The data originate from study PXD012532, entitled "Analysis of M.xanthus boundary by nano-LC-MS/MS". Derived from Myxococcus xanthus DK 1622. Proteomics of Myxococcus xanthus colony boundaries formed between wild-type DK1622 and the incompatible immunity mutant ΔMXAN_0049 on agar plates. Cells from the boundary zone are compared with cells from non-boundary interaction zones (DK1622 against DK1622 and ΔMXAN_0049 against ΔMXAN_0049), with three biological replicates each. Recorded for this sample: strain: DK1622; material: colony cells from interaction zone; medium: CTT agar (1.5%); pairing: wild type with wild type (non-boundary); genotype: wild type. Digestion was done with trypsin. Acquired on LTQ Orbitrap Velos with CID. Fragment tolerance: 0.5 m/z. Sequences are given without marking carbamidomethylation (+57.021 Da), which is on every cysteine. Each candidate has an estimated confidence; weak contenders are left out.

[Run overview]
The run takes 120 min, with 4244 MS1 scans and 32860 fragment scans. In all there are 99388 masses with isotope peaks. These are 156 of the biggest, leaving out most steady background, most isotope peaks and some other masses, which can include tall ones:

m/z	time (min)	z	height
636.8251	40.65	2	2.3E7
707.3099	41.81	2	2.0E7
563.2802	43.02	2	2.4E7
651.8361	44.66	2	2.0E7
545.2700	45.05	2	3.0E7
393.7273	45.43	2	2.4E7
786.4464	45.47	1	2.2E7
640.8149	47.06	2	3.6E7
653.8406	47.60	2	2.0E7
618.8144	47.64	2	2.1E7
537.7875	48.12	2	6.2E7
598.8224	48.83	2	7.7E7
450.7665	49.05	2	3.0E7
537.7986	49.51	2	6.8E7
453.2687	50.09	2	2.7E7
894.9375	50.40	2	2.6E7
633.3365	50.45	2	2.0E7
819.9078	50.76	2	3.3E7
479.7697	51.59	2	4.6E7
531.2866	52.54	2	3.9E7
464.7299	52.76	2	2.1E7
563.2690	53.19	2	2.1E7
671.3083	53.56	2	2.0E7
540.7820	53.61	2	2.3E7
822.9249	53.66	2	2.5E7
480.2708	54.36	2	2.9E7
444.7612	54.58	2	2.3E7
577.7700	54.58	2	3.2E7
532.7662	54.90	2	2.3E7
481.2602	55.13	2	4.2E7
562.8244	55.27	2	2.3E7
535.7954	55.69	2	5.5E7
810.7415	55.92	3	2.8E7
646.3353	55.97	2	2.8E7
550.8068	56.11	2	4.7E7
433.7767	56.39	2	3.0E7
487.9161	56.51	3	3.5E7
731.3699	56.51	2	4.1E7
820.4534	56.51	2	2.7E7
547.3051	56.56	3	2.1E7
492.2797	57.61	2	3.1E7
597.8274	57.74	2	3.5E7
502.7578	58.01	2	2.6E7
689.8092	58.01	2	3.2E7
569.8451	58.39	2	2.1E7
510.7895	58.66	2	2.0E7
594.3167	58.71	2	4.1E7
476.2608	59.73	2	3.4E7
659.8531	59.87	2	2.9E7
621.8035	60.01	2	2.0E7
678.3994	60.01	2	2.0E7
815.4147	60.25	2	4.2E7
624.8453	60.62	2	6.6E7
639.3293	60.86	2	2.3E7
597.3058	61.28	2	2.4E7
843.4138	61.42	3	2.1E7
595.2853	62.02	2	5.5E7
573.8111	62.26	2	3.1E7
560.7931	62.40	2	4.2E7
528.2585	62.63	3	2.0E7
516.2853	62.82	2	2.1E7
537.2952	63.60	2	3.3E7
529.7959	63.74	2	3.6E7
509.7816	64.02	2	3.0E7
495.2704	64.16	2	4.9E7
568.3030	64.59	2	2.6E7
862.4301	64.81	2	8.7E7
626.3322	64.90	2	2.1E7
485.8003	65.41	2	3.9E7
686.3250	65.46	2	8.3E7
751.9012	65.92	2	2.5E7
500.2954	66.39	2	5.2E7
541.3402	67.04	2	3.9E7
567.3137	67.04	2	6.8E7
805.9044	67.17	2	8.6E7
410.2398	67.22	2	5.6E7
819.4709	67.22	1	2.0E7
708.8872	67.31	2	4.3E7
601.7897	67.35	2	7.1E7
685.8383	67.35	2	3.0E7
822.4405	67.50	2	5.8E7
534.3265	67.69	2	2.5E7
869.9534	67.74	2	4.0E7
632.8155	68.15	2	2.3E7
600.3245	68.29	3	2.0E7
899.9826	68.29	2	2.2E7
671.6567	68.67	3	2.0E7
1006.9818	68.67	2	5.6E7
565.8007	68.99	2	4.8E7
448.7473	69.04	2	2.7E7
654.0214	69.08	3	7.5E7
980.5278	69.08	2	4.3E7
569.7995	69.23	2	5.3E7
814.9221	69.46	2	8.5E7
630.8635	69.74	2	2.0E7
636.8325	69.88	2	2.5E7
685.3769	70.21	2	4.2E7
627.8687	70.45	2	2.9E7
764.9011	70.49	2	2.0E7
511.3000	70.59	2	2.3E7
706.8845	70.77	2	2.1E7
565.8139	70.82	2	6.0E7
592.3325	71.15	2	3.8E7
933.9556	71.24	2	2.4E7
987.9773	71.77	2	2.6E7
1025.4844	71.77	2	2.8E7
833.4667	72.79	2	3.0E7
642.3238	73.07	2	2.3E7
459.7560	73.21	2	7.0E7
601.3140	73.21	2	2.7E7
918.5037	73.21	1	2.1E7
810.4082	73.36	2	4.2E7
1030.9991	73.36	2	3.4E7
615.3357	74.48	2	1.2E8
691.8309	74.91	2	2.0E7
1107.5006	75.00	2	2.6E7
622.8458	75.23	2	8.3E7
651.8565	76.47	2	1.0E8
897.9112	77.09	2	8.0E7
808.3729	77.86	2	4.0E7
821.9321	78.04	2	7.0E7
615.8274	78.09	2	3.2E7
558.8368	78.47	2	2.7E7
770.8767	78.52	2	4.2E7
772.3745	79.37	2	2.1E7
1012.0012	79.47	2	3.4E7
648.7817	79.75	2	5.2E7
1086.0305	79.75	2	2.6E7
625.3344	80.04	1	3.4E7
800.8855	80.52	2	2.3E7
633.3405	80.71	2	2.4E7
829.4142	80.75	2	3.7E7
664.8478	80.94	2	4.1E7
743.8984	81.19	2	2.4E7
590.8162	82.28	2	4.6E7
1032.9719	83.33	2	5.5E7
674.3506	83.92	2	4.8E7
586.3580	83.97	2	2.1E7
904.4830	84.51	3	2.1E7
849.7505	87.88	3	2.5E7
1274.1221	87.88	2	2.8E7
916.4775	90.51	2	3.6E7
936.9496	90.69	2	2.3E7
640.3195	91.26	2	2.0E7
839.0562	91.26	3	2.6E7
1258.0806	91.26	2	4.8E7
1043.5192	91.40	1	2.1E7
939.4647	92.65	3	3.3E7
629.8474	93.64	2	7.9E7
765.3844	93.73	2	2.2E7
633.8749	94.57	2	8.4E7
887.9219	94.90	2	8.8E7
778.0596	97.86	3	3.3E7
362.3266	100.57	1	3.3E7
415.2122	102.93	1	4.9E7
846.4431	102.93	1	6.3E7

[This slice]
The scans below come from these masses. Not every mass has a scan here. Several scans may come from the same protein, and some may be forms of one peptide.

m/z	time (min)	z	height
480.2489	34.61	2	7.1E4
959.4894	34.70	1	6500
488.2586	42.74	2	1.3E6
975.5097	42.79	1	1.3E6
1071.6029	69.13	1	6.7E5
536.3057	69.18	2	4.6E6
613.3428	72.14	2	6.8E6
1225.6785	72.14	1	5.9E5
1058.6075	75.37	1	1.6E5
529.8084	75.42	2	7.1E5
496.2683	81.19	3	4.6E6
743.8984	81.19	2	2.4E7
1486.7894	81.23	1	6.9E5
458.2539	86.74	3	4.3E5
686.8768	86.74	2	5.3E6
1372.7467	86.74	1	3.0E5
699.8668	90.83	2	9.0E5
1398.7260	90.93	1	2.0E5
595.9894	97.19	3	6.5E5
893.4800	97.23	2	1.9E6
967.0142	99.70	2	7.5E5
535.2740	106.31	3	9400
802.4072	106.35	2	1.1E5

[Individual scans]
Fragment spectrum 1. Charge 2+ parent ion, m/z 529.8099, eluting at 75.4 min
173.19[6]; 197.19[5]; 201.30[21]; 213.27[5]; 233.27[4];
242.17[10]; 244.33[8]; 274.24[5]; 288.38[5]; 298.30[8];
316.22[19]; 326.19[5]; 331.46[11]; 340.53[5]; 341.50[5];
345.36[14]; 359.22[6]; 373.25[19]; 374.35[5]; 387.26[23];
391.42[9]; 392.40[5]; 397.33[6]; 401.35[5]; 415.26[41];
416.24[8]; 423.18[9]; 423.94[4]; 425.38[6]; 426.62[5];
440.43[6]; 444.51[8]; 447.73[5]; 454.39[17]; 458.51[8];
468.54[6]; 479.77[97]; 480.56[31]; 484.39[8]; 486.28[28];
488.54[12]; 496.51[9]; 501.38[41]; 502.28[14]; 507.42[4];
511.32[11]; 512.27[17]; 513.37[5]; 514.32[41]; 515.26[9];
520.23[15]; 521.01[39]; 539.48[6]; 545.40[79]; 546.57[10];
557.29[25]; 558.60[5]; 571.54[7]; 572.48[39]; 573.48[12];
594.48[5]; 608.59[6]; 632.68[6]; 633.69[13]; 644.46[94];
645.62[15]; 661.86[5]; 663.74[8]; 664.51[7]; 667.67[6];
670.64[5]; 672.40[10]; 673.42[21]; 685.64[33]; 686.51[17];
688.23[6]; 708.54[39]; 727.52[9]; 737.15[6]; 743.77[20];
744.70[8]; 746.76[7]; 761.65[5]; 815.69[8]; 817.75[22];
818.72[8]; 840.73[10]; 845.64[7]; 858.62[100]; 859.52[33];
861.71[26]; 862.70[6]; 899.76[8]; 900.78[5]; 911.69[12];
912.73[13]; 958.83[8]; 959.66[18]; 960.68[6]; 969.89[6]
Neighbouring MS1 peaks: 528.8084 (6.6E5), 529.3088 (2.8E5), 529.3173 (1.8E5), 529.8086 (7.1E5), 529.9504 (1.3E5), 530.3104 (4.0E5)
Best hit: VTDVVGDLLK [0.99]
From: Uncharacterized protein (MXAN_4552, Q1D3Q3)
Interpreted peaks: 173.19 is a2 | 201.30 is b2 | 242.17 is y2-18 | 316.22 is b3 | 373.25 is y3 | 374.35 is y3 M+1 | 387.26 is a4 | 397.33 is b4-18 | 415.26 is b4 | 416.24 is b4 M+1 | 514.32 is b5 | 515.26 is b5 M+1 | 521.01 is p-18^2+ | 545.40 is y5 | 546.57 is y5 M+1 | 644.46 is y6 | 645.62 is y6 M+1 | 858.62 is y8 | 859.52 is y8 M+1 | 959.66 is y9 | 960.68 is y9 M+1

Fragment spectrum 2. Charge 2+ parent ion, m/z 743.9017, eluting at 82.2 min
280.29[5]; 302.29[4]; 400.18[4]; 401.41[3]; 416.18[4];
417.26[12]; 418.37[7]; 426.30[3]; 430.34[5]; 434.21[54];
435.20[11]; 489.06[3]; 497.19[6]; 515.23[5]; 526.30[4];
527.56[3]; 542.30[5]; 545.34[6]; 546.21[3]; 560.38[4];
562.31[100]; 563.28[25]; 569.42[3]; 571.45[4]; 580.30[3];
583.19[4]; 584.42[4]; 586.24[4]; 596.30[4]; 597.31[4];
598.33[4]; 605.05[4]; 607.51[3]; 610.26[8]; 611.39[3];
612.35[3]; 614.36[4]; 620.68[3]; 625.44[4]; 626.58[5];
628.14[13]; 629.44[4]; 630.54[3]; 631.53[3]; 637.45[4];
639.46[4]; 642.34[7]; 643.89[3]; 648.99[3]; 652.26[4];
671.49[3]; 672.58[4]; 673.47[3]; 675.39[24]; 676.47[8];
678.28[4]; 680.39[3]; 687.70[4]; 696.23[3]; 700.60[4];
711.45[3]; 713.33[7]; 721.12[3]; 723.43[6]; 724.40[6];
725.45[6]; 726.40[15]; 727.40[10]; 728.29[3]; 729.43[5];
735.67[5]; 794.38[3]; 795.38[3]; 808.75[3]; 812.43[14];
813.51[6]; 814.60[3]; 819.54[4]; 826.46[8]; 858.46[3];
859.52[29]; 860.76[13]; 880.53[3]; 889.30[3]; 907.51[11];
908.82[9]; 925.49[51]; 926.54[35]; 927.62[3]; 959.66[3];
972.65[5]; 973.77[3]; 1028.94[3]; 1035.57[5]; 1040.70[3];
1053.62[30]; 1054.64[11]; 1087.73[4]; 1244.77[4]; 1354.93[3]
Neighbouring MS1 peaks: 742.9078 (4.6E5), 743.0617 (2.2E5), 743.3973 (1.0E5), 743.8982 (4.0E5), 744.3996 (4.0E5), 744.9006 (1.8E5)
Best hit: VDGQDLLALKPGFN [0.99]
From: Porin (MXAN_5855, Q1D031)
Interpreted peaks: 400.18 is b4 | 416.18 is y4-18 | 417.26 is y4-17 | 434.21 is y4 | 435.20 is y4 M+1 | 497.19 is b5-18 | 515.23 is b5 | 562.31 is y5 | 563.28 is y5 M+1 | 610.26 is b6-18 | 628.14 is y12-18^2+ or b6 | 675.39 is y6 | 676.47 is y6 M+1 | 723.43 is b7-18 | 729.43 is y7-17 | 794.38 is b8-18 | 795.38 is b8-17 | 812.43 is b8 | 813.51 is b8 M+1 | 859.52 is y8 | 907.51 is b9-18 | 925.49 is b9 | 926.54 is b9 M+1 | 972.65 is y9 | 973.77 is y9 M+1 | 1035.57 is b10-18 | 1053.62 is b10 | 1054.64 is b10 M+1

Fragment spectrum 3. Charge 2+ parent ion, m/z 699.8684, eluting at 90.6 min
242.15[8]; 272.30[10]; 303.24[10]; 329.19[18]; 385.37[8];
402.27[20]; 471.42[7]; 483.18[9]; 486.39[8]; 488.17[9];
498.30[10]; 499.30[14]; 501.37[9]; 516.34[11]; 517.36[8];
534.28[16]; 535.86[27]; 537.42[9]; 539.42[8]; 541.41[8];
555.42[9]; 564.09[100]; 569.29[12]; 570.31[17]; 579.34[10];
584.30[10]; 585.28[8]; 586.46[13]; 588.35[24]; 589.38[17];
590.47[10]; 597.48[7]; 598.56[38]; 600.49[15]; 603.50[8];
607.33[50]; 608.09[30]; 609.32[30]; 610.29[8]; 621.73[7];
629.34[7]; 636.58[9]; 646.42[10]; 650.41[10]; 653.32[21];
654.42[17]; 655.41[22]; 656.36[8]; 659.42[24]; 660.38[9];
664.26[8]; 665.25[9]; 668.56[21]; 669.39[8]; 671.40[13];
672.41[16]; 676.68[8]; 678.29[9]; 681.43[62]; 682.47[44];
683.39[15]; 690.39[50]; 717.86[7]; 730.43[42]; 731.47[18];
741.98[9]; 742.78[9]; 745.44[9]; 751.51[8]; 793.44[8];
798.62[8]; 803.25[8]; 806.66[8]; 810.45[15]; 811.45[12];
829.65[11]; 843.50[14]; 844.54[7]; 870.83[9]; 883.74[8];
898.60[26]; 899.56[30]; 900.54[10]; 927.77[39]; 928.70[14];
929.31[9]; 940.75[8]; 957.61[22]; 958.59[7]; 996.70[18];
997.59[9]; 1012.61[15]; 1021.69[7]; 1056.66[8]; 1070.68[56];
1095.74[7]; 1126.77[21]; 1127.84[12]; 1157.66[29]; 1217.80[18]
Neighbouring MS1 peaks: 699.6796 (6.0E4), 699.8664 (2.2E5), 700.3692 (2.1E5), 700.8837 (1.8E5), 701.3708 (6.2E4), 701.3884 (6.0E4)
Best hit: AAVTGTSQLQLFY [0.99]
From: Porin (MXAN_5855, Q1D031)
Interpreted peaks: 242.15 is b3 | 329.19 is y2 | 501.37 is b6 | 570.31 is y4 or b7-18 | 588.35 is b7 | 690.39 is p-18^2+ | 793.44 is y6-18 | 898.60 is y7 | 957.61 is b10 | 958.59 is b10 M+1 | 1056.66 is y9 | 1070.68 is b11 | 1157.66 is y10 | 1217.80 is b12

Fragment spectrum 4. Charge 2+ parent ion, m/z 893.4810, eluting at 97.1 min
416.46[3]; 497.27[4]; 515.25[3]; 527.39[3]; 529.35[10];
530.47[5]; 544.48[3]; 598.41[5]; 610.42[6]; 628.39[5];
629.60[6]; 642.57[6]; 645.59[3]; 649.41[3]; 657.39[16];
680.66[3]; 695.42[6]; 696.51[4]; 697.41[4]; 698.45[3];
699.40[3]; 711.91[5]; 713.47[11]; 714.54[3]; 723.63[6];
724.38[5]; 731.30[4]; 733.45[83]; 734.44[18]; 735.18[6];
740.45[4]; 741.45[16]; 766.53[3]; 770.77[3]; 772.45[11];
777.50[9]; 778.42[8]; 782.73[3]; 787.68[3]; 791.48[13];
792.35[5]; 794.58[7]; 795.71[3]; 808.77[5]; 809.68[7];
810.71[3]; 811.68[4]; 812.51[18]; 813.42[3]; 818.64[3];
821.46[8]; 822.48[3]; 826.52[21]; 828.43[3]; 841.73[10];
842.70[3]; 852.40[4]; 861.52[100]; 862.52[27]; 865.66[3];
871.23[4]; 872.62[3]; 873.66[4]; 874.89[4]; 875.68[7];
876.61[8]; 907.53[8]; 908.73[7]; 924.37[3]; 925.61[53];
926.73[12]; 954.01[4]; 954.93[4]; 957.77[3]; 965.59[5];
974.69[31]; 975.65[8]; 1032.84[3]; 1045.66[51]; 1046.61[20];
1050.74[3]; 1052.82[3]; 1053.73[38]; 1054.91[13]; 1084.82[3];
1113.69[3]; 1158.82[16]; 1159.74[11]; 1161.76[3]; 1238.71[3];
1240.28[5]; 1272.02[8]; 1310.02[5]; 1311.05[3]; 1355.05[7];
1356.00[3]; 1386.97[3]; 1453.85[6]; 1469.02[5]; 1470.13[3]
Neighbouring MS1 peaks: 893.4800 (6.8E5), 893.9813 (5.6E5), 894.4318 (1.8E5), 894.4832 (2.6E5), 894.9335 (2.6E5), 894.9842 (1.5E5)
Against scan 2, the neutral mass is about 299.16 Da heavier. Recurring here: that scan's b5, b8, b9 and b10. Moved by the same mass: that scan's y4 to 733.45 (y6 here), y5 to 861.52 (y7 here), y6 to 974.69 (y8 here), y8 to 1158.82 (y10 here), y9 to 1272.02 (y11 here).
Best hit: VDGQDLLALKPGFNIW [0.99]
From: Porin (MXAN_5855, Q1D031)
Interpreted peaks: 497.27 is b5-18 | 515.25 is b5 | 610.42 is b6-18 | 628.39 is b6 | 713.47 is a7 | 733.45 is y6 | 734.44 is y6 M+1 | 741.45 is b7 | 777.50 is y14-18^2+ | 791.48 is b15^2+ | 794.58 is b8-18 | 795.71 is b8-18 M+1 | 812.51 is b8 | 813.42 is b8 M+1 | 861.52 is y7 | 862.52 is y7 M+1 | 907.53 is b9-18 | 925.61 is b9 | 926.73 is b9 M+1 | 974.69 is y8 | 975.65 is y8 M+1 | 1045.66 is y9 | 1046.61 is y9 M+1 | 1053.73 is b10 | 1054.91 is b10 M+1 | 1158.82 is y10 | 1159.74 is y10 M+1 | 1272.02 is y11 | 1469.02 is b14 | 1470.13 is b14 M+1

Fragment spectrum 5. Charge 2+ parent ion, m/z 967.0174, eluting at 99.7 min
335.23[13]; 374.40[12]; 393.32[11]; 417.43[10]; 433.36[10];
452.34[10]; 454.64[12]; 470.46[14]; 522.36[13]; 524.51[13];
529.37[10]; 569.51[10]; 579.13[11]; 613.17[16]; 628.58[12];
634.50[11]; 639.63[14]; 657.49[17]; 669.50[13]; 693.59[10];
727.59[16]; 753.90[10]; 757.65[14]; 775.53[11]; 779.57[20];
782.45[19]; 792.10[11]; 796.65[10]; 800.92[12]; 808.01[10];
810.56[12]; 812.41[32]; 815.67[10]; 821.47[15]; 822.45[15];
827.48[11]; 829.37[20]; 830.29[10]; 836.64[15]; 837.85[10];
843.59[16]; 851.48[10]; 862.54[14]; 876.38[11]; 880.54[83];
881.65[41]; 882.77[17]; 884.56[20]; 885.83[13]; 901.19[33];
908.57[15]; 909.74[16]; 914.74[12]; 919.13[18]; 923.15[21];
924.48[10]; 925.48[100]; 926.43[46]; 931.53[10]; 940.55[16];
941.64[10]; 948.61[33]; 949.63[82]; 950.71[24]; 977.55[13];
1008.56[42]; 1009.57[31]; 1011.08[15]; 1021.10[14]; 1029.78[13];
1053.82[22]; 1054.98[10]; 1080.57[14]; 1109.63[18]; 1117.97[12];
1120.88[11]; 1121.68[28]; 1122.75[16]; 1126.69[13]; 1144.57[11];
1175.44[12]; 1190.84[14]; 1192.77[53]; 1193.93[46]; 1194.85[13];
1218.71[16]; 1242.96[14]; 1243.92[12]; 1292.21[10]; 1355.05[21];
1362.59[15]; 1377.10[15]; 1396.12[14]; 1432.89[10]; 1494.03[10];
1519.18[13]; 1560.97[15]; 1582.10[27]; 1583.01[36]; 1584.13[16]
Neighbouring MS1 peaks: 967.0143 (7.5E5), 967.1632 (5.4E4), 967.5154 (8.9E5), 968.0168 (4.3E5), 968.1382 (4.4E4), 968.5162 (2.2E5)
Relative to scan 4, this peptide measures about 147.07 Da heavier. The peaks in common include that scan's b6, b8, b9 and b10. Moved by the same mass: scan 4's y6 to 880.54 (y7 here), y7 to 1008.56 (y8 here), y8 to 1121.68 (y9 here), y9 to 1192.77 (y10 here).
Best hit: VDGQDLLALKPGFNIWF [0.99]
From: Porin (MXAN_5855, Q1D031)
Interpreted peaks: 628.58 is b6 | 812.41 is b8 | 862.54 is y7-18 | 880.54 is y7 | 881.65 is y7 M+1 | 908.57 is b9-17 or y16-18^2+ | 925.48 is b9 | 926.43 is b9 M+1 | 1008.56 is y8 | 1009.57 is y8 M+1 | 1053.82 is b10 | 1054.98 is b10 M+1 | 1121.68 is y9 | 1122.75 is y9 M+1 | 1192.77 is y10 | 1193.93 is y10 M+1 | 1582.10 is b15

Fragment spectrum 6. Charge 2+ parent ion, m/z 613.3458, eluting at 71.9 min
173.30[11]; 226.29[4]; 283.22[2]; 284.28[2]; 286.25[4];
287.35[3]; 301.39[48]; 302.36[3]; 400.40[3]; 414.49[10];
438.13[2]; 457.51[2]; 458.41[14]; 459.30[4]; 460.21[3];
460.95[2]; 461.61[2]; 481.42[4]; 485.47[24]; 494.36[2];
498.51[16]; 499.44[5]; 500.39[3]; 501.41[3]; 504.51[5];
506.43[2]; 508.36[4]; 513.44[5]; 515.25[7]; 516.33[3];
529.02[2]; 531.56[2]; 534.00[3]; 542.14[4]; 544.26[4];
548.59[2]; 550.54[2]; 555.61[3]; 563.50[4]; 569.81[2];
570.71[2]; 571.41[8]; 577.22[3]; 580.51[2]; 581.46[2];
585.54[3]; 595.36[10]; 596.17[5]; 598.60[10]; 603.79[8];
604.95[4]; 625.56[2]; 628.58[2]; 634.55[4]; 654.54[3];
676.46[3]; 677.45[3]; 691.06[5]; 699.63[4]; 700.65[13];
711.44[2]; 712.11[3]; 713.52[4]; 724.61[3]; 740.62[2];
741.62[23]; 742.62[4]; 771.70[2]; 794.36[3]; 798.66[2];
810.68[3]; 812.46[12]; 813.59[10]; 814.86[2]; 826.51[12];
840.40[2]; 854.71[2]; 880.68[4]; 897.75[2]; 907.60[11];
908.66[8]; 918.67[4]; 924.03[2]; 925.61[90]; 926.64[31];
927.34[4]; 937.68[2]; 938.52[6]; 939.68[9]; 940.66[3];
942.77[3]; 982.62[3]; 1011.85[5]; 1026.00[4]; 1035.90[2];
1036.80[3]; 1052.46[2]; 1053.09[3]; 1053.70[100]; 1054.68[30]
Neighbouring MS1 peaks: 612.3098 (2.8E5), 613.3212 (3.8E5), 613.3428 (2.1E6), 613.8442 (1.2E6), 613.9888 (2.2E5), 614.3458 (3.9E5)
Against scan 2, the neutral mass is about 261.11 Da lighter. Recurring here: scan 2's b4, b5, b8, b9 and b10. Moved by the same mass: that scan's y4 to 173.30 (y2 here), y5 to 301.39 (y3 here), y6 to 414.49 (y4 here), y8 to 598.60 (y6 here).
Best hit: VDGQDLLALKPG [0.99]
From: Porin (MXAN_5855, Q1D031)
Interpreted peaks: 173.30 is y2 | 301.39 is y3 | 400.40 is b4 | 414.49 is y4 | 485.47 is y5 | 498.51 is b5-17 | 499.44 is b5-17 M+1 | 515.25 is b5 | 516.33 is b5 M+1 | 598.60 is y6 | 628.58 is b6 | 741.62 is b7 | 742.62 is b7 M+1 | 812.46 is b8 | 826.51 is y8 | 907.60 is b9-18 | 925.61 is b9 | 926.64 is b9 M+1 | 1036.80 is b10-17 | 1053.70 is b10 | 1054.68 is b10 M+1

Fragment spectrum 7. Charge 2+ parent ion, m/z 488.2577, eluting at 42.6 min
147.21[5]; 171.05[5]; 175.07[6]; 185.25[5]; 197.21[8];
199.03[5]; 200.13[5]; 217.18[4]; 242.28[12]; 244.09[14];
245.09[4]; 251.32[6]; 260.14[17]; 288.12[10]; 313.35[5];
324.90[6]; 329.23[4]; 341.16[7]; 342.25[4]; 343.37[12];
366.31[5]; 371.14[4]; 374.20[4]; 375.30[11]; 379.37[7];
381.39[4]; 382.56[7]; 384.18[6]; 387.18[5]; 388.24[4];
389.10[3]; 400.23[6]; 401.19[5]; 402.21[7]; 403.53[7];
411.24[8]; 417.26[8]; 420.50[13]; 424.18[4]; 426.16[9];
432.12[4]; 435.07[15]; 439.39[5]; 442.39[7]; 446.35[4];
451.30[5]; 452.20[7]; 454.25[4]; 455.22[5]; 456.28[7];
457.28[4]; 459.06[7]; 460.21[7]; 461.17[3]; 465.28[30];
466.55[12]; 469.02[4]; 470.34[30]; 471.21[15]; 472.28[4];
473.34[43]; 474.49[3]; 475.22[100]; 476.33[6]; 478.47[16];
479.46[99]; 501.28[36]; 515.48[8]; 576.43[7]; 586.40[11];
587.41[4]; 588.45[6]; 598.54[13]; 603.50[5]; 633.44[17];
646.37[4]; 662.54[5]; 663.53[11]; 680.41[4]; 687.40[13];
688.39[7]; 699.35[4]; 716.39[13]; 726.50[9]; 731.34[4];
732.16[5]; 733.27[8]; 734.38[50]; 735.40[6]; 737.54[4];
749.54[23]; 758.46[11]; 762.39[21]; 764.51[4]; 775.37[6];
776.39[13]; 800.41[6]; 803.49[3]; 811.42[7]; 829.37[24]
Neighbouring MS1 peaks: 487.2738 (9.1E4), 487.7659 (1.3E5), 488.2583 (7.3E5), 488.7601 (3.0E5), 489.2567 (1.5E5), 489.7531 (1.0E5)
Compared with scan 3, the neutral mass is about 423.22 Da lighter. The peaks in common include that scan's b6. Shifted by that mass: scan 3's y7 to 475.22 (y4 here), y9 to 633.44 (y6 here), y10 to 734.38 (y7 here).
Best hit: AAVTGTSQLQ [0.99]
From: Porin (MXAN_5855, Q1D031)
Interpreted peaks: 260.14 is y2 | 388.24 is y3 | 400.23 is b5 | 475.22 is y4 | 476.33 is y4 M+1 | 479.46 is p-18^2+ | 501.28 is b6 | 633.44 is y6 | 699.35 is b8-17 | 716.39 is b8 | 734.38 is y7 | 735.40 is y7 M+1 | 811.42 is b9-18 | 829.37 is b9

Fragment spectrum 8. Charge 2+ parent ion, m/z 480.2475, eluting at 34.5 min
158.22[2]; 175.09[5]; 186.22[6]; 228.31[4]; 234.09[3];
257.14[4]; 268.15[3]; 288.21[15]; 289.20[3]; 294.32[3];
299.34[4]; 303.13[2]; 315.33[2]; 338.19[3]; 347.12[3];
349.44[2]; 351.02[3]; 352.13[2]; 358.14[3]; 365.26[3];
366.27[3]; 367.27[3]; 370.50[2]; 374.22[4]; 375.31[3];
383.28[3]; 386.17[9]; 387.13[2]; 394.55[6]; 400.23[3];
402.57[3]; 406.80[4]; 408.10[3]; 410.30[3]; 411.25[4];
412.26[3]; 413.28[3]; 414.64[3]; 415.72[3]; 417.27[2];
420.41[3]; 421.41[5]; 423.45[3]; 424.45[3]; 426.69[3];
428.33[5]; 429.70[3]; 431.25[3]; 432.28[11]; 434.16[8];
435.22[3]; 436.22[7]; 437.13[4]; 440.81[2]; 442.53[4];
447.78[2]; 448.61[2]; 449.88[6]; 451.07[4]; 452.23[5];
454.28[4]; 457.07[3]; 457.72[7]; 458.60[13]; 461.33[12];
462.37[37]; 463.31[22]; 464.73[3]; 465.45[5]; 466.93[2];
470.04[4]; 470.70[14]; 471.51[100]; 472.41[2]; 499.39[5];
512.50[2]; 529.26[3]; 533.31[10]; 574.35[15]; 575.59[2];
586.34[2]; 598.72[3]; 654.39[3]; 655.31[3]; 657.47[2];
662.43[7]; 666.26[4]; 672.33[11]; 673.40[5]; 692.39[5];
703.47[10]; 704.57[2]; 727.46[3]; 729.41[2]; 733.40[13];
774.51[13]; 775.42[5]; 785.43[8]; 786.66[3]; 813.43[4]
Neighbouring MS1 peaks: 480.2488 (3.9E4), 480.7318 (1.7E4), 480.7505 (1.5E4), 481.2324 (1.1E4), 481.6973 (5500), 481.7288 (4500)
Best hit: NAAELSAQR [0.95]
From: Uncharacterized protein (MXAN_4552, Q1D3Q3)
Interpreted peaks: 175.09 is y1 | 186.22 is b2 | 257.14 is b3 | 374.22 is y3 | 386.17 is b4 | 387.13 is b4 M+1 | 461.33 is y4 | 471.51 is p-18^2+ | 499.39 is b5 | 574.35 is y5 | 586.34 is b6 | 657.47 is b7 | 703.47 is y6 | 704.57 is y6 M+1 | 774.51 is y7 | 775.42 is y7 M+1 | 785.43 is b8

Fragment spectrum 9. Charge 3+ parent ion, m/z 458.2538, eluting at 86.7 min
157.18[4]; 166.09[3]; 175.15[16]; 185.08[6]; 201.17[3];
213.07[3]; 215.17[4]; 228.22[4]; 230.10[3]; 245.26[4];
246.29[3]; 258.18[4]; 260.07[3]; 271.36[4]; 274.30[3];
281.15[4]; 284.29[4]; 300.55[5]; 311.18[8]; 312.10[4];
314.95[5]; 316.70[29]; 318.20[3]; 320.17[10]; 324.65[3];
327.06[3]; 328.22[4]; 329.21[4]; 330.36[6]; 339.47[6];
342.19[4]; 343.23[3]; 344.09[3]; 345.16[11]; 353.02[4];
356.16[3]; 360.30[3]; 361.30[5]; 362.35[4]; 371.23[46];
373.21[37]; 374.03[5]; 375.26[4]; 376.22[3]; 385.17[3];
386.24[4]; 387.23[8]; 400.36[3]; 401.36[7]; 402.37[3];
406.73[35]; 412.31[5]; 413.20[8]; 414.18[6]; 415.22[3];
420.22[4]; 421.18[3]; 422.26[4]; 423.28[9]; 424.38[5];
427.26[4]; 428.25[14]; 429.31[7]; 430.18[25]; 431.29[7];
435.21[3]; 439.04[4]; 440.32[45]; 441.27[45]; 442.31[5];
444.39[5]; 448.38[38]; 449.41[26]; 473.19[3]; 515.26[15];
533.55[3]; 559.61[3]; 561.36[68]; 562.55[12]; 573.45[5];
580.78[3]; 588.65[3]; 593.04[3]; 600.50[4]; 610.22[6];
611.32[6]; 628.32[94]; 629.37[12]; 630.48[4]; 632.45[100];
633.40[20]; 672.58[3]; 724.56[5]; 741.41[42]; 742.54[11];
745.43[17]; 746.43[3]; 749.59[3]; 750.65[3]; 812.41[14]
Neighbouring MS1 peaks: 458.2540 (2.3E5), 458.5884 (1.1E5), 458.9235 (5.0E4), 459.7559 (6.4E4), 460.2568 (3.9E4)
Compared with scan 2, this peptide measures about 114.05 Da lighter. Shared peaks include scan 2's b5 and b8. Shifted by that mass: scan 2's y4 to 320.17 (y3 here), y5 to 448.38 (y4 here), y6 to 561.36 (y5 here), y8 to 745.43 (y7 here).
Best hit: VDGQDLLALKPGF [0.99]
From: Porin (MXAN_5855, Q1D031)
Interpreted peaks: 166.09 is y1 | 215.17 is b2 | 316.70 is y6^2+ | 320.17 is y3 | 371.23 is b7^2+ | 373.21 is y7^2+ | 406.73 is b8^2+ | 430.18 is y8^2+ or y4-18 | 448.38 is y4 | 515.26 is b5 | 561.36 is y5 | 562.55 is y5 M+1 | 628.32 is b6 | 629.37 is b6 M+1 | 632.45 is y6 | 633.40 is y6 M+1 | 741.41 is b7 | 742.54 is b7 M+1 | 745.43 is y7 | 746.43 is y7 M+1 | 812.41 is b8

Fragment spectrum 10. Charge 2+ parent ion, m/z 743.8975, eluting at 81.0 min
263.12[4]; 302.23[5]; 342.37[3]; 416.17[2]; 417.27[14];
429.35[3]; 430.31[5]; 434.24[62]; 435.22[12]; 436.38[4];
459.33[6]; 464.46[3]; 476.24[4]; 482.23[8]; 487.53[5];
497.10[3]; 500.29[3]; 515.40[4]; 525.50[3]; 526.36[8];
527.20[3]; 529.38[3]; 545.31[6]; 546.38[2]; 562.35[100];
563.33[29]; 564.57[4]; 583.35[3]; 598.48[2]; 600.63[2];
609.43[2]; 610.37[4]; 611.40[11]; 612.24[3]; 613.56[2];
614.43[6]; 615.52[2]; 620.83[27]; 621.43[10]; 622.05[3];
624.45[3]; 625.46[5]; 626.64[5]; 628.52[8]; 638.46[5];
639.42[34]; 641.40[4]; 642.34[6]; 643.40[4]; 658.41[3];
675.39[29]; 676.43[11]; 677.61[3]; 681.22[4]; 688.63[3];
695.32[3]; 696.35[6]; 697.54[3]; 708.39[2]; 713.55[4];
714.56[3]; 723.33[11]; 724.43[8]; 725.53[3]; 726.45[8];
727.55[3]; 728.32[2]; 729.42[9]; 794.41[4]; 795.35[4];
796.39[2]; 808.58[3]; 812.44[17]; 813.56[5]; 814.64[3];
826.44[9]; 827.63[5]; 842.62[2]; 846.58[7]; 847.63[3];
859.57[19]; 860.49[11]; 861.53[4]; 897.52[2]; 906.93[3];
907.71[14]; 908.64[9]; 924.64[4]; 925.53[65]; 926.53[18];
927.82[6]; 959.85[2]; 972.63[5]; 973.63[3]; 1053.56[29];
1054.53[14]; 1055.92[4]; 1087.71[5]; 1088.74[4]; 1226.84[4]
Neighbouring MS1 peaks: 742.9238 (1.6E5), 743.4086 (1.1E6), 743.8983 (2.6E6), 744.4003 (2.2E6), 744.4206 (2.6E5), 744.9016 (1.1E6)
Same precursor as scan 2. Recurring here: that scan's b8, b9, b10, y4, y5, y6, y8 and y9.
Best hit: VDGQDLLALKPGFN [0.99]
From: Porin (MXAN_5855, Q1D031)
Interpreted peaks: 263.12 is y2-17 | 417.27 is y4-17 | 434.24 is y4 | 435.22 is y4 M+1 | 545.31 is y5-17 | 546.38 is y5-17 M+1 | 562.35 is y5 | 563.33 is y5 M+1 | 610.37 is b6-18 | 611.40 is b6-17 | 612.24 is b6-17 M+1 | 658.41 is y6-17 | 675.39 is y6 | 676.43 is y6 M+1 | 723.33 is b7-18 | 729.42 is y7-17 | 794.41 is b8-18 | 812.44 is b8 | 813.56 is b8 M+1 | 859.57 is y8 | 860.49 is y8 M+1 | 925.53 is b9 | 926.53 is b9 M+1 | 972.63 is y9 | 973.63 is y9 M+1 | 1053.56 is b10 | 1054.53 is b10 M+1 | 1087.71 is y10

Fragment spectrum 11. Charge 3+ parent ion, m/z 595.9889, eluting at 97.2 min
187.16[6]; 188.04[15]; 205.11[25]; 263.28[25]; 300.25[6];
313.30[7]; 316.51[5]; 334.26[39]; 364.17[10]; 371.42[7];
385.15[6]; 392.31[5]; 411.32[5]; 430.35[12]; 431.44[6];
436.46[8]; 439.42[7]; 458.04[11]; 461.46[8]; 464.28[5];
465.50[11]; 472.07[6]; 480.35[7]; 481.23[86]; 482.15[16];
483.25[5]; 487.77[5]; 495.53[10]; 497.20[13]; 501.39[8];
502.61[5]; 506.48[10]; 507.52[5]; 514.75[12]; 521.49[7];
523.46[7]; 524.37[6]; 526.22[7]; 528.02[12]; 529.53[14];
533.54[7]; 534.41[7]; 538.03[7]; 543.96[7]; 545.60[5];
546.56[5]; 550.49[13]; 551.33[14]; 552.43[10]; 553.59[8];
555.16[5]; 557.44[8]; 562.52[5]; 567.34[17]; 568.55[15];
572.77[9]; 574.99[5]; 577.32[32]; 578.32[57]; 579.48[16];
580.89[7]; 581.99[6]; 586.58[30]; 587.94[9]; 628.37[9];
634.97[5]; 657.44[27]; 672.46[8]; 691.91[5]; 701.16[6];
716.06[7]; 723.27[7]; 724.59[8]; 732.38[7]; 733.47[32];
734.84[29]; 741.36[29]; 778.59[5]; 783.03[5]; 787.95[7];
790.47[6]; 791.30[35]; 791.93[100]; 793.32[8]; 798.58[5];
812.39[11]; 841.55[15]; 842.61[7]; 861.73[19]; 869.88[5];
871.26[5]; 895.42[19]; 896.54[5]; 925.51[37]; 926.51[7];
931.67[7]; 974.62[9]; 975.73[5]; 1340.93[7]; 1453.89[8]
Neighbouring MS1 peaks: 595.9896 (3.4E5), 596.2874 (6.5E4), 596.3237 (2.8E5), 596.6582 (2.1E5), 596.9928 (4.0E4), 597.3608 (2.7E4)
The same neutral mass as scan 4, at another charge and at about the same time. Shared peaks include scan 4's b6, b7, b8, b9, b15^2+, y6, y7 and y8.
Best hit: VDGQDLLALKPGFNIW [0.99]
From: Porin (MXAN_5855, Q1D031)
Interpreted peaks: 205.11 is y1 | 300.25 is y2-18 | 487.77 is y8^2+ | 497.20 is b5-18 | 523.46 is y9^2+ | 628.37 is b6 | 733.47 is y6 | 734.84 is b14^2+ | 741.36 is b7 | 791.93 is b15^2+ | 812.39 is b8 | 861.73 is y7 | 925.51 is b9 | 926.51 is b9 M+1 | 974.62 is y8 | 975.73 is y8 M+1

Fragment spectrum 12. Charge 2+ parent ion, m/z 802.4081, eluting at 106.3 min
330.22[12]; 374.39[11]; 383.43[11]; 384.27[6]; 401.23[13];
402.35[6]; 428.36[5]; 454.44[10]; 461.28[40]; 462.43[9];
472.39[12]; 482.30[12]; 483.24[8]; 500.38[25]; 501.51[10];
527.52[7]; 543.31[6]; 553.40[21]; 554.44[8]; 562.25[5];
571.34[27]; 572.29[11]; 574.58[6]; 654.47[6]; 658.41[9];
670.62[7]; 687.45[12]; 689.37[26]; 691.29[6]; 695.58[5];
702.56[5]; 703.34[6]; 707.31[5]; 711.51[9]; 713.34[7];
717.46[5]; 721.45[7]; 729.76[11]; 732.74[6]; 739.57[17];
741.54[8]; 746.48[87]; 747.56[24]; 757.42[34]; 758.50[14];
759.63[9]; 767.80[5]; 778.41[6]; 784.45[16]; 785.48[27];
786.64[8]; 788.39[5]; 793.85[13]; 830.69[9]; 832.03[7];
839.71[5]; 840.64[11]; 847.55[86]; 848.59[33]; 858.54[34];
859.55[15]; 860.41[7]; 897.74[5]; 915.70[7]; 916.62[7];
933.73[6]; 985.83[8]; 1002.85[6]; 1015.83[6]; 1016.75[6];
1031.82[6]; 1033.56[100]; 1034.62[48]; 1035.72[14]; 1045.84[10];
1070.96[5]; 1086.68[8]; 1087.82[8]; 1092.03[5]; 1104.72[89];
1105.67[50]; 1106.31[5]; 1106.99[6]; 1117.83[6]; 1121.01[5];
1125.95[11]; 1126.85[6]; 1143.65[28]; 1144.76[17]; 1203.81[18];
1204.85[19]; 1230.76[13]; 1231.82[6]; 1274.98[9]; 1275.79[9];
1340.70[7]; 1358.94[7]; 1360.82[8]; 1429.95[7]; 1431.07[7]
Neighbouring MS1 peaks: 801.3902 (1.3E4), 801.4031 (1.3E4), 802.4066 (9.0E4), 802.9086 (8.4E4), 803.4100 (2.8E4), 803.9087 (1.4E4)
Best hit: TEVAVAWTGDISQAR [0.99]
From: Porin (MXAN_5855, Q1D031)
Interpreted peaks: 330.22 is b3 | 374.39 is y3 | 401.23 is b4 | 461.28 is y4 | 462.43 is y4 M+1 | 472.39 is a5 | 482.30 is b5-18 | 500.38 is b5 | 501.51 is b5 M+1 | 543.31 is a6 | 553.40 is b6-18 | 554.44 is b6-18 M+1 | 571.34 is b6 | 572.29 is b6 M+1 | 687.45 is y13^2+ | 689.37 is y6 | 746.48 is y7 | 747.56 is y7 M+1 | 757.42 is b7 | 758.50 is b7 M+1 | 847.55 is y8 | 848.59 is y8 M+1 | 858.54 is b8 | 859.55 is b8 M+1 | 1033.56 is y9 | 1034.62 is y9 M+1 | 1104.72 is y10 | 1105.67 is y10 M+1 | 1143.65 is b11 | 1144.76 is b11 M+1 | 1203.81 is y11 | 1230.76 is b12 | 1231.82 is b12 M+1 | 1340.70 is b13-18

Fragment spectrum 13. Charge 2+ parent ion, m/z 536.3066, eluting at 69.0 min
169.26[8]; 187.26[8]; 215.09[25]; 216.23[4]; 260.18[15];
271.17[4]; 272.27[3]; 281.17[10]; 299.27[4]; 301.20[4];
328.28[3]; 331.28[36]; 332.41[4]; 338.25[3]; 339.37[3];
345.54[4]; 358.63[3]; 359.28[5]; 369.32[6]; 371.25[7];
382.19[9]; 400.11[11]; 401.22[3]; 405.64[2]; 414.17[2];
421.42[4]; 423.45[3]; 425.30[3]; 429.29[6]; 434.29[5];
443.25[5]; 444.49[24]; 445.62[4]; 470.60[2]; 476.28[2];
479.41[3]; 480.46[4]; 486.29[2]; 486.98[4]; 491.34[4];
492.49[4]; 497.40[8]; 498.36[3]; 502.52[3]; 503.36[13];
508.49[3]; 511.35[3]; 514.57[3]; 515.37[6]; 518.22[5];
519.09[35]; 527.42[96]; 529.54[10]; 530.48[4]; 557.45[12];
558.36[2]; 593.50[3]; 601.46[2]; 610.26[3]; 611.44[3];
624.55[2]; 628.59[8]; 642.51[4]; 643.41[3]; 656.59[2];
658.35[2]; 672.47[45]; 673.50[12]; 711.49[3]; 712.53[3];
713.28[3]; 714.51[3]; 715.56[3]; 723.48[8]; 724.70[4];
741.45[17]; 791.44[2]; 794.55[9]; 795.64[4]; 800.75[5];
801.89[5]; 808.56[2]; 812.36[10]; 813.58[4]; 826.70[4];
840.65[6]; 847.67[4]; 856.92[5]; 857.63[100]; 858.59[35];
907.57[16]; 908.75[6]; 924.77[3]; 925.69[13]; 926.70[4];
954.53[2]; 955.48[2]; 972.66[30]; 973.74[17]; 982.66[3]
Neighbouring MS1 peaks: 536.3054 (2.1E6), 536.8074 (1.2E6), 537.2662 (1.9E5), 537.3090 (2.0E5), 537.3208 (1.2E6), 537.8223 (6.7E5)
Relative to scan 6, the neutral mass is about 154.08 Da lighter. Recurring here: that scan's b4, b5, b7, b8 and b9. Shifted by that mass: scan 6's y4 to 260.18 (y2 here), y5 to 331.28 (y3 here), y6 to 444.49 (y4 here), y8 to 672.47 (y6 here).
Best hit: VDGQDLLALK [0.99]
From: Porin (MXAN_5855, Q1D031)
Interpreted peaks: 187.26 is a2 | 215.09 is b2 | 260.18 is y2 | 331.28 is y3 | 382.19 is b4-18 | 400.11 is b4 | 401.22 is b4 M+1 | 444.49 is y4 | 445.62 is y4 M+1 | 515.37 is b5 | 527.42 is p-18^2+ | 557.45 is y5 | 558.36 is y5 M+1 | 610.26 is b6-18 | 672.47 is y6 | 673.50 is y6 M+1 | 723.48 is b7-18 | 741.45 is b7 | 794.55 is b8-18 | 795.64 is b8-18 M+1 | 812.36 is b8 | 857.63 is y8 | 858.59 is y8 M+1 | 907.57 is b9-18 | 908.75 is b9-18 M+1 | 925.69 is b9 | 926.70 is b9 M+1 | 954.53 is y9-18 | 972.66 is y9 | 973.74 is y9 M+1

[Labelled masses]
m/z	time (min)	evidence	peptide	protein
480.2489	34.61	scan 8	NAAELSAQR	Uncharacterized protein (Q1D3Q3)
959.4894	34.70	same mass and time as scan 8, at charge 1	NAAELSAQR	Uncharacterized protein (Q1D3Q3)
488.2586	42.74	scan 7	AAVTGTSQLQ	Porin (Q1D031)
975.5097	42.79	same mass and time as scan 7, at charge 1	AAVTGTSQLQ	Porin (Q1D031)
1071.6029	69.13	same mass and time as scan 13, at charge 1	VDGQDLLALK	Porin (Q1D031)
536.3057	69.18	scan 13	VDGQDLLALK	Porin (Q1D031)
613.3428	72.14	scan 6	VDGQDLLALKPG	Porin (Q1D031)
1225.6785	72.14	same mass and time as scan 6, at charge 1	VDGQDLLALKPG	Porin (Q1D031)
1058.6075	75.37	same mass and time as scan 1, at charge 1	VTDVVGDLLK	Uncharacterized protein (Q1D3Q3)
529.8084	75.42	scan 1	VTDVVGDLLK	Uncharacterized protein (Q1D3Q3)
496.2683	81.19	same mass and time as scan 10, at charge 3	VDGQDLLALKPGFN	Porin (Q1D031)
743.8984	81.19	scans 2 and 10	VDGQDLLALKPGFN	Porin (Q1D031)
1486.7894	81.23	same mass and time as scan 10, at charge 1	VDGQDLLALKPGFN	Porin (Q1D031)
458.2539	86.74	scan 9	VDGQDLLALKPGF	Porin (Q1D031)
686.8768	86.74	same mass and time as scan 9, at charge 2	VDGQDLLALKPGF	Porin (Q1D031)
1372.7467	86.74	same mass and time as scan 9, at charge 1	VDGQDLLALKPGF	Porin (Q1D031)
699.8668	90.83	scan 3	AAVTGTSQLQLFY	Porin (Q1D031)
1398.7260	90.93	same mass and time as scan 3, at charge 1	AAVTGTSQLQLFY	Porin (Q1D031)
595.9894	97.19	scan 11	VDGQDLLALKPGFNIW	Porin (Q1D031)
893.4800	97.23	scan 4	VDGQDLLALKPGFNIW	Porin (Q1D031)
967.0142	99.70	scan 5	VDGQDLLALKPGFNIWF	Porin (Q1D031)
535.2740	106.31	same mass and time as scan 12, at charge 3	TEVAVAWTGDISQAR	Porin (Q1D031)
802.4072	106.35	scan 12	TEVAVAWTGDISQAR	Porin (Q1D031)

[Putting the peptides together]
- Scans 1 and 8: 2 peptides of Uncharacterized protein (MXAN_4552, Q1D3Q3). These scans cover residues 95-104 and 118-126 of its 133 residues.
- Scans 2, 3, 4, 5, 6, 7, 9, 10, 11, 12 and 13: 9 peptides of Porin (MXAN_5855, Q1D031). These scans cover residues 333-349 and 358-385 of its 385 residues.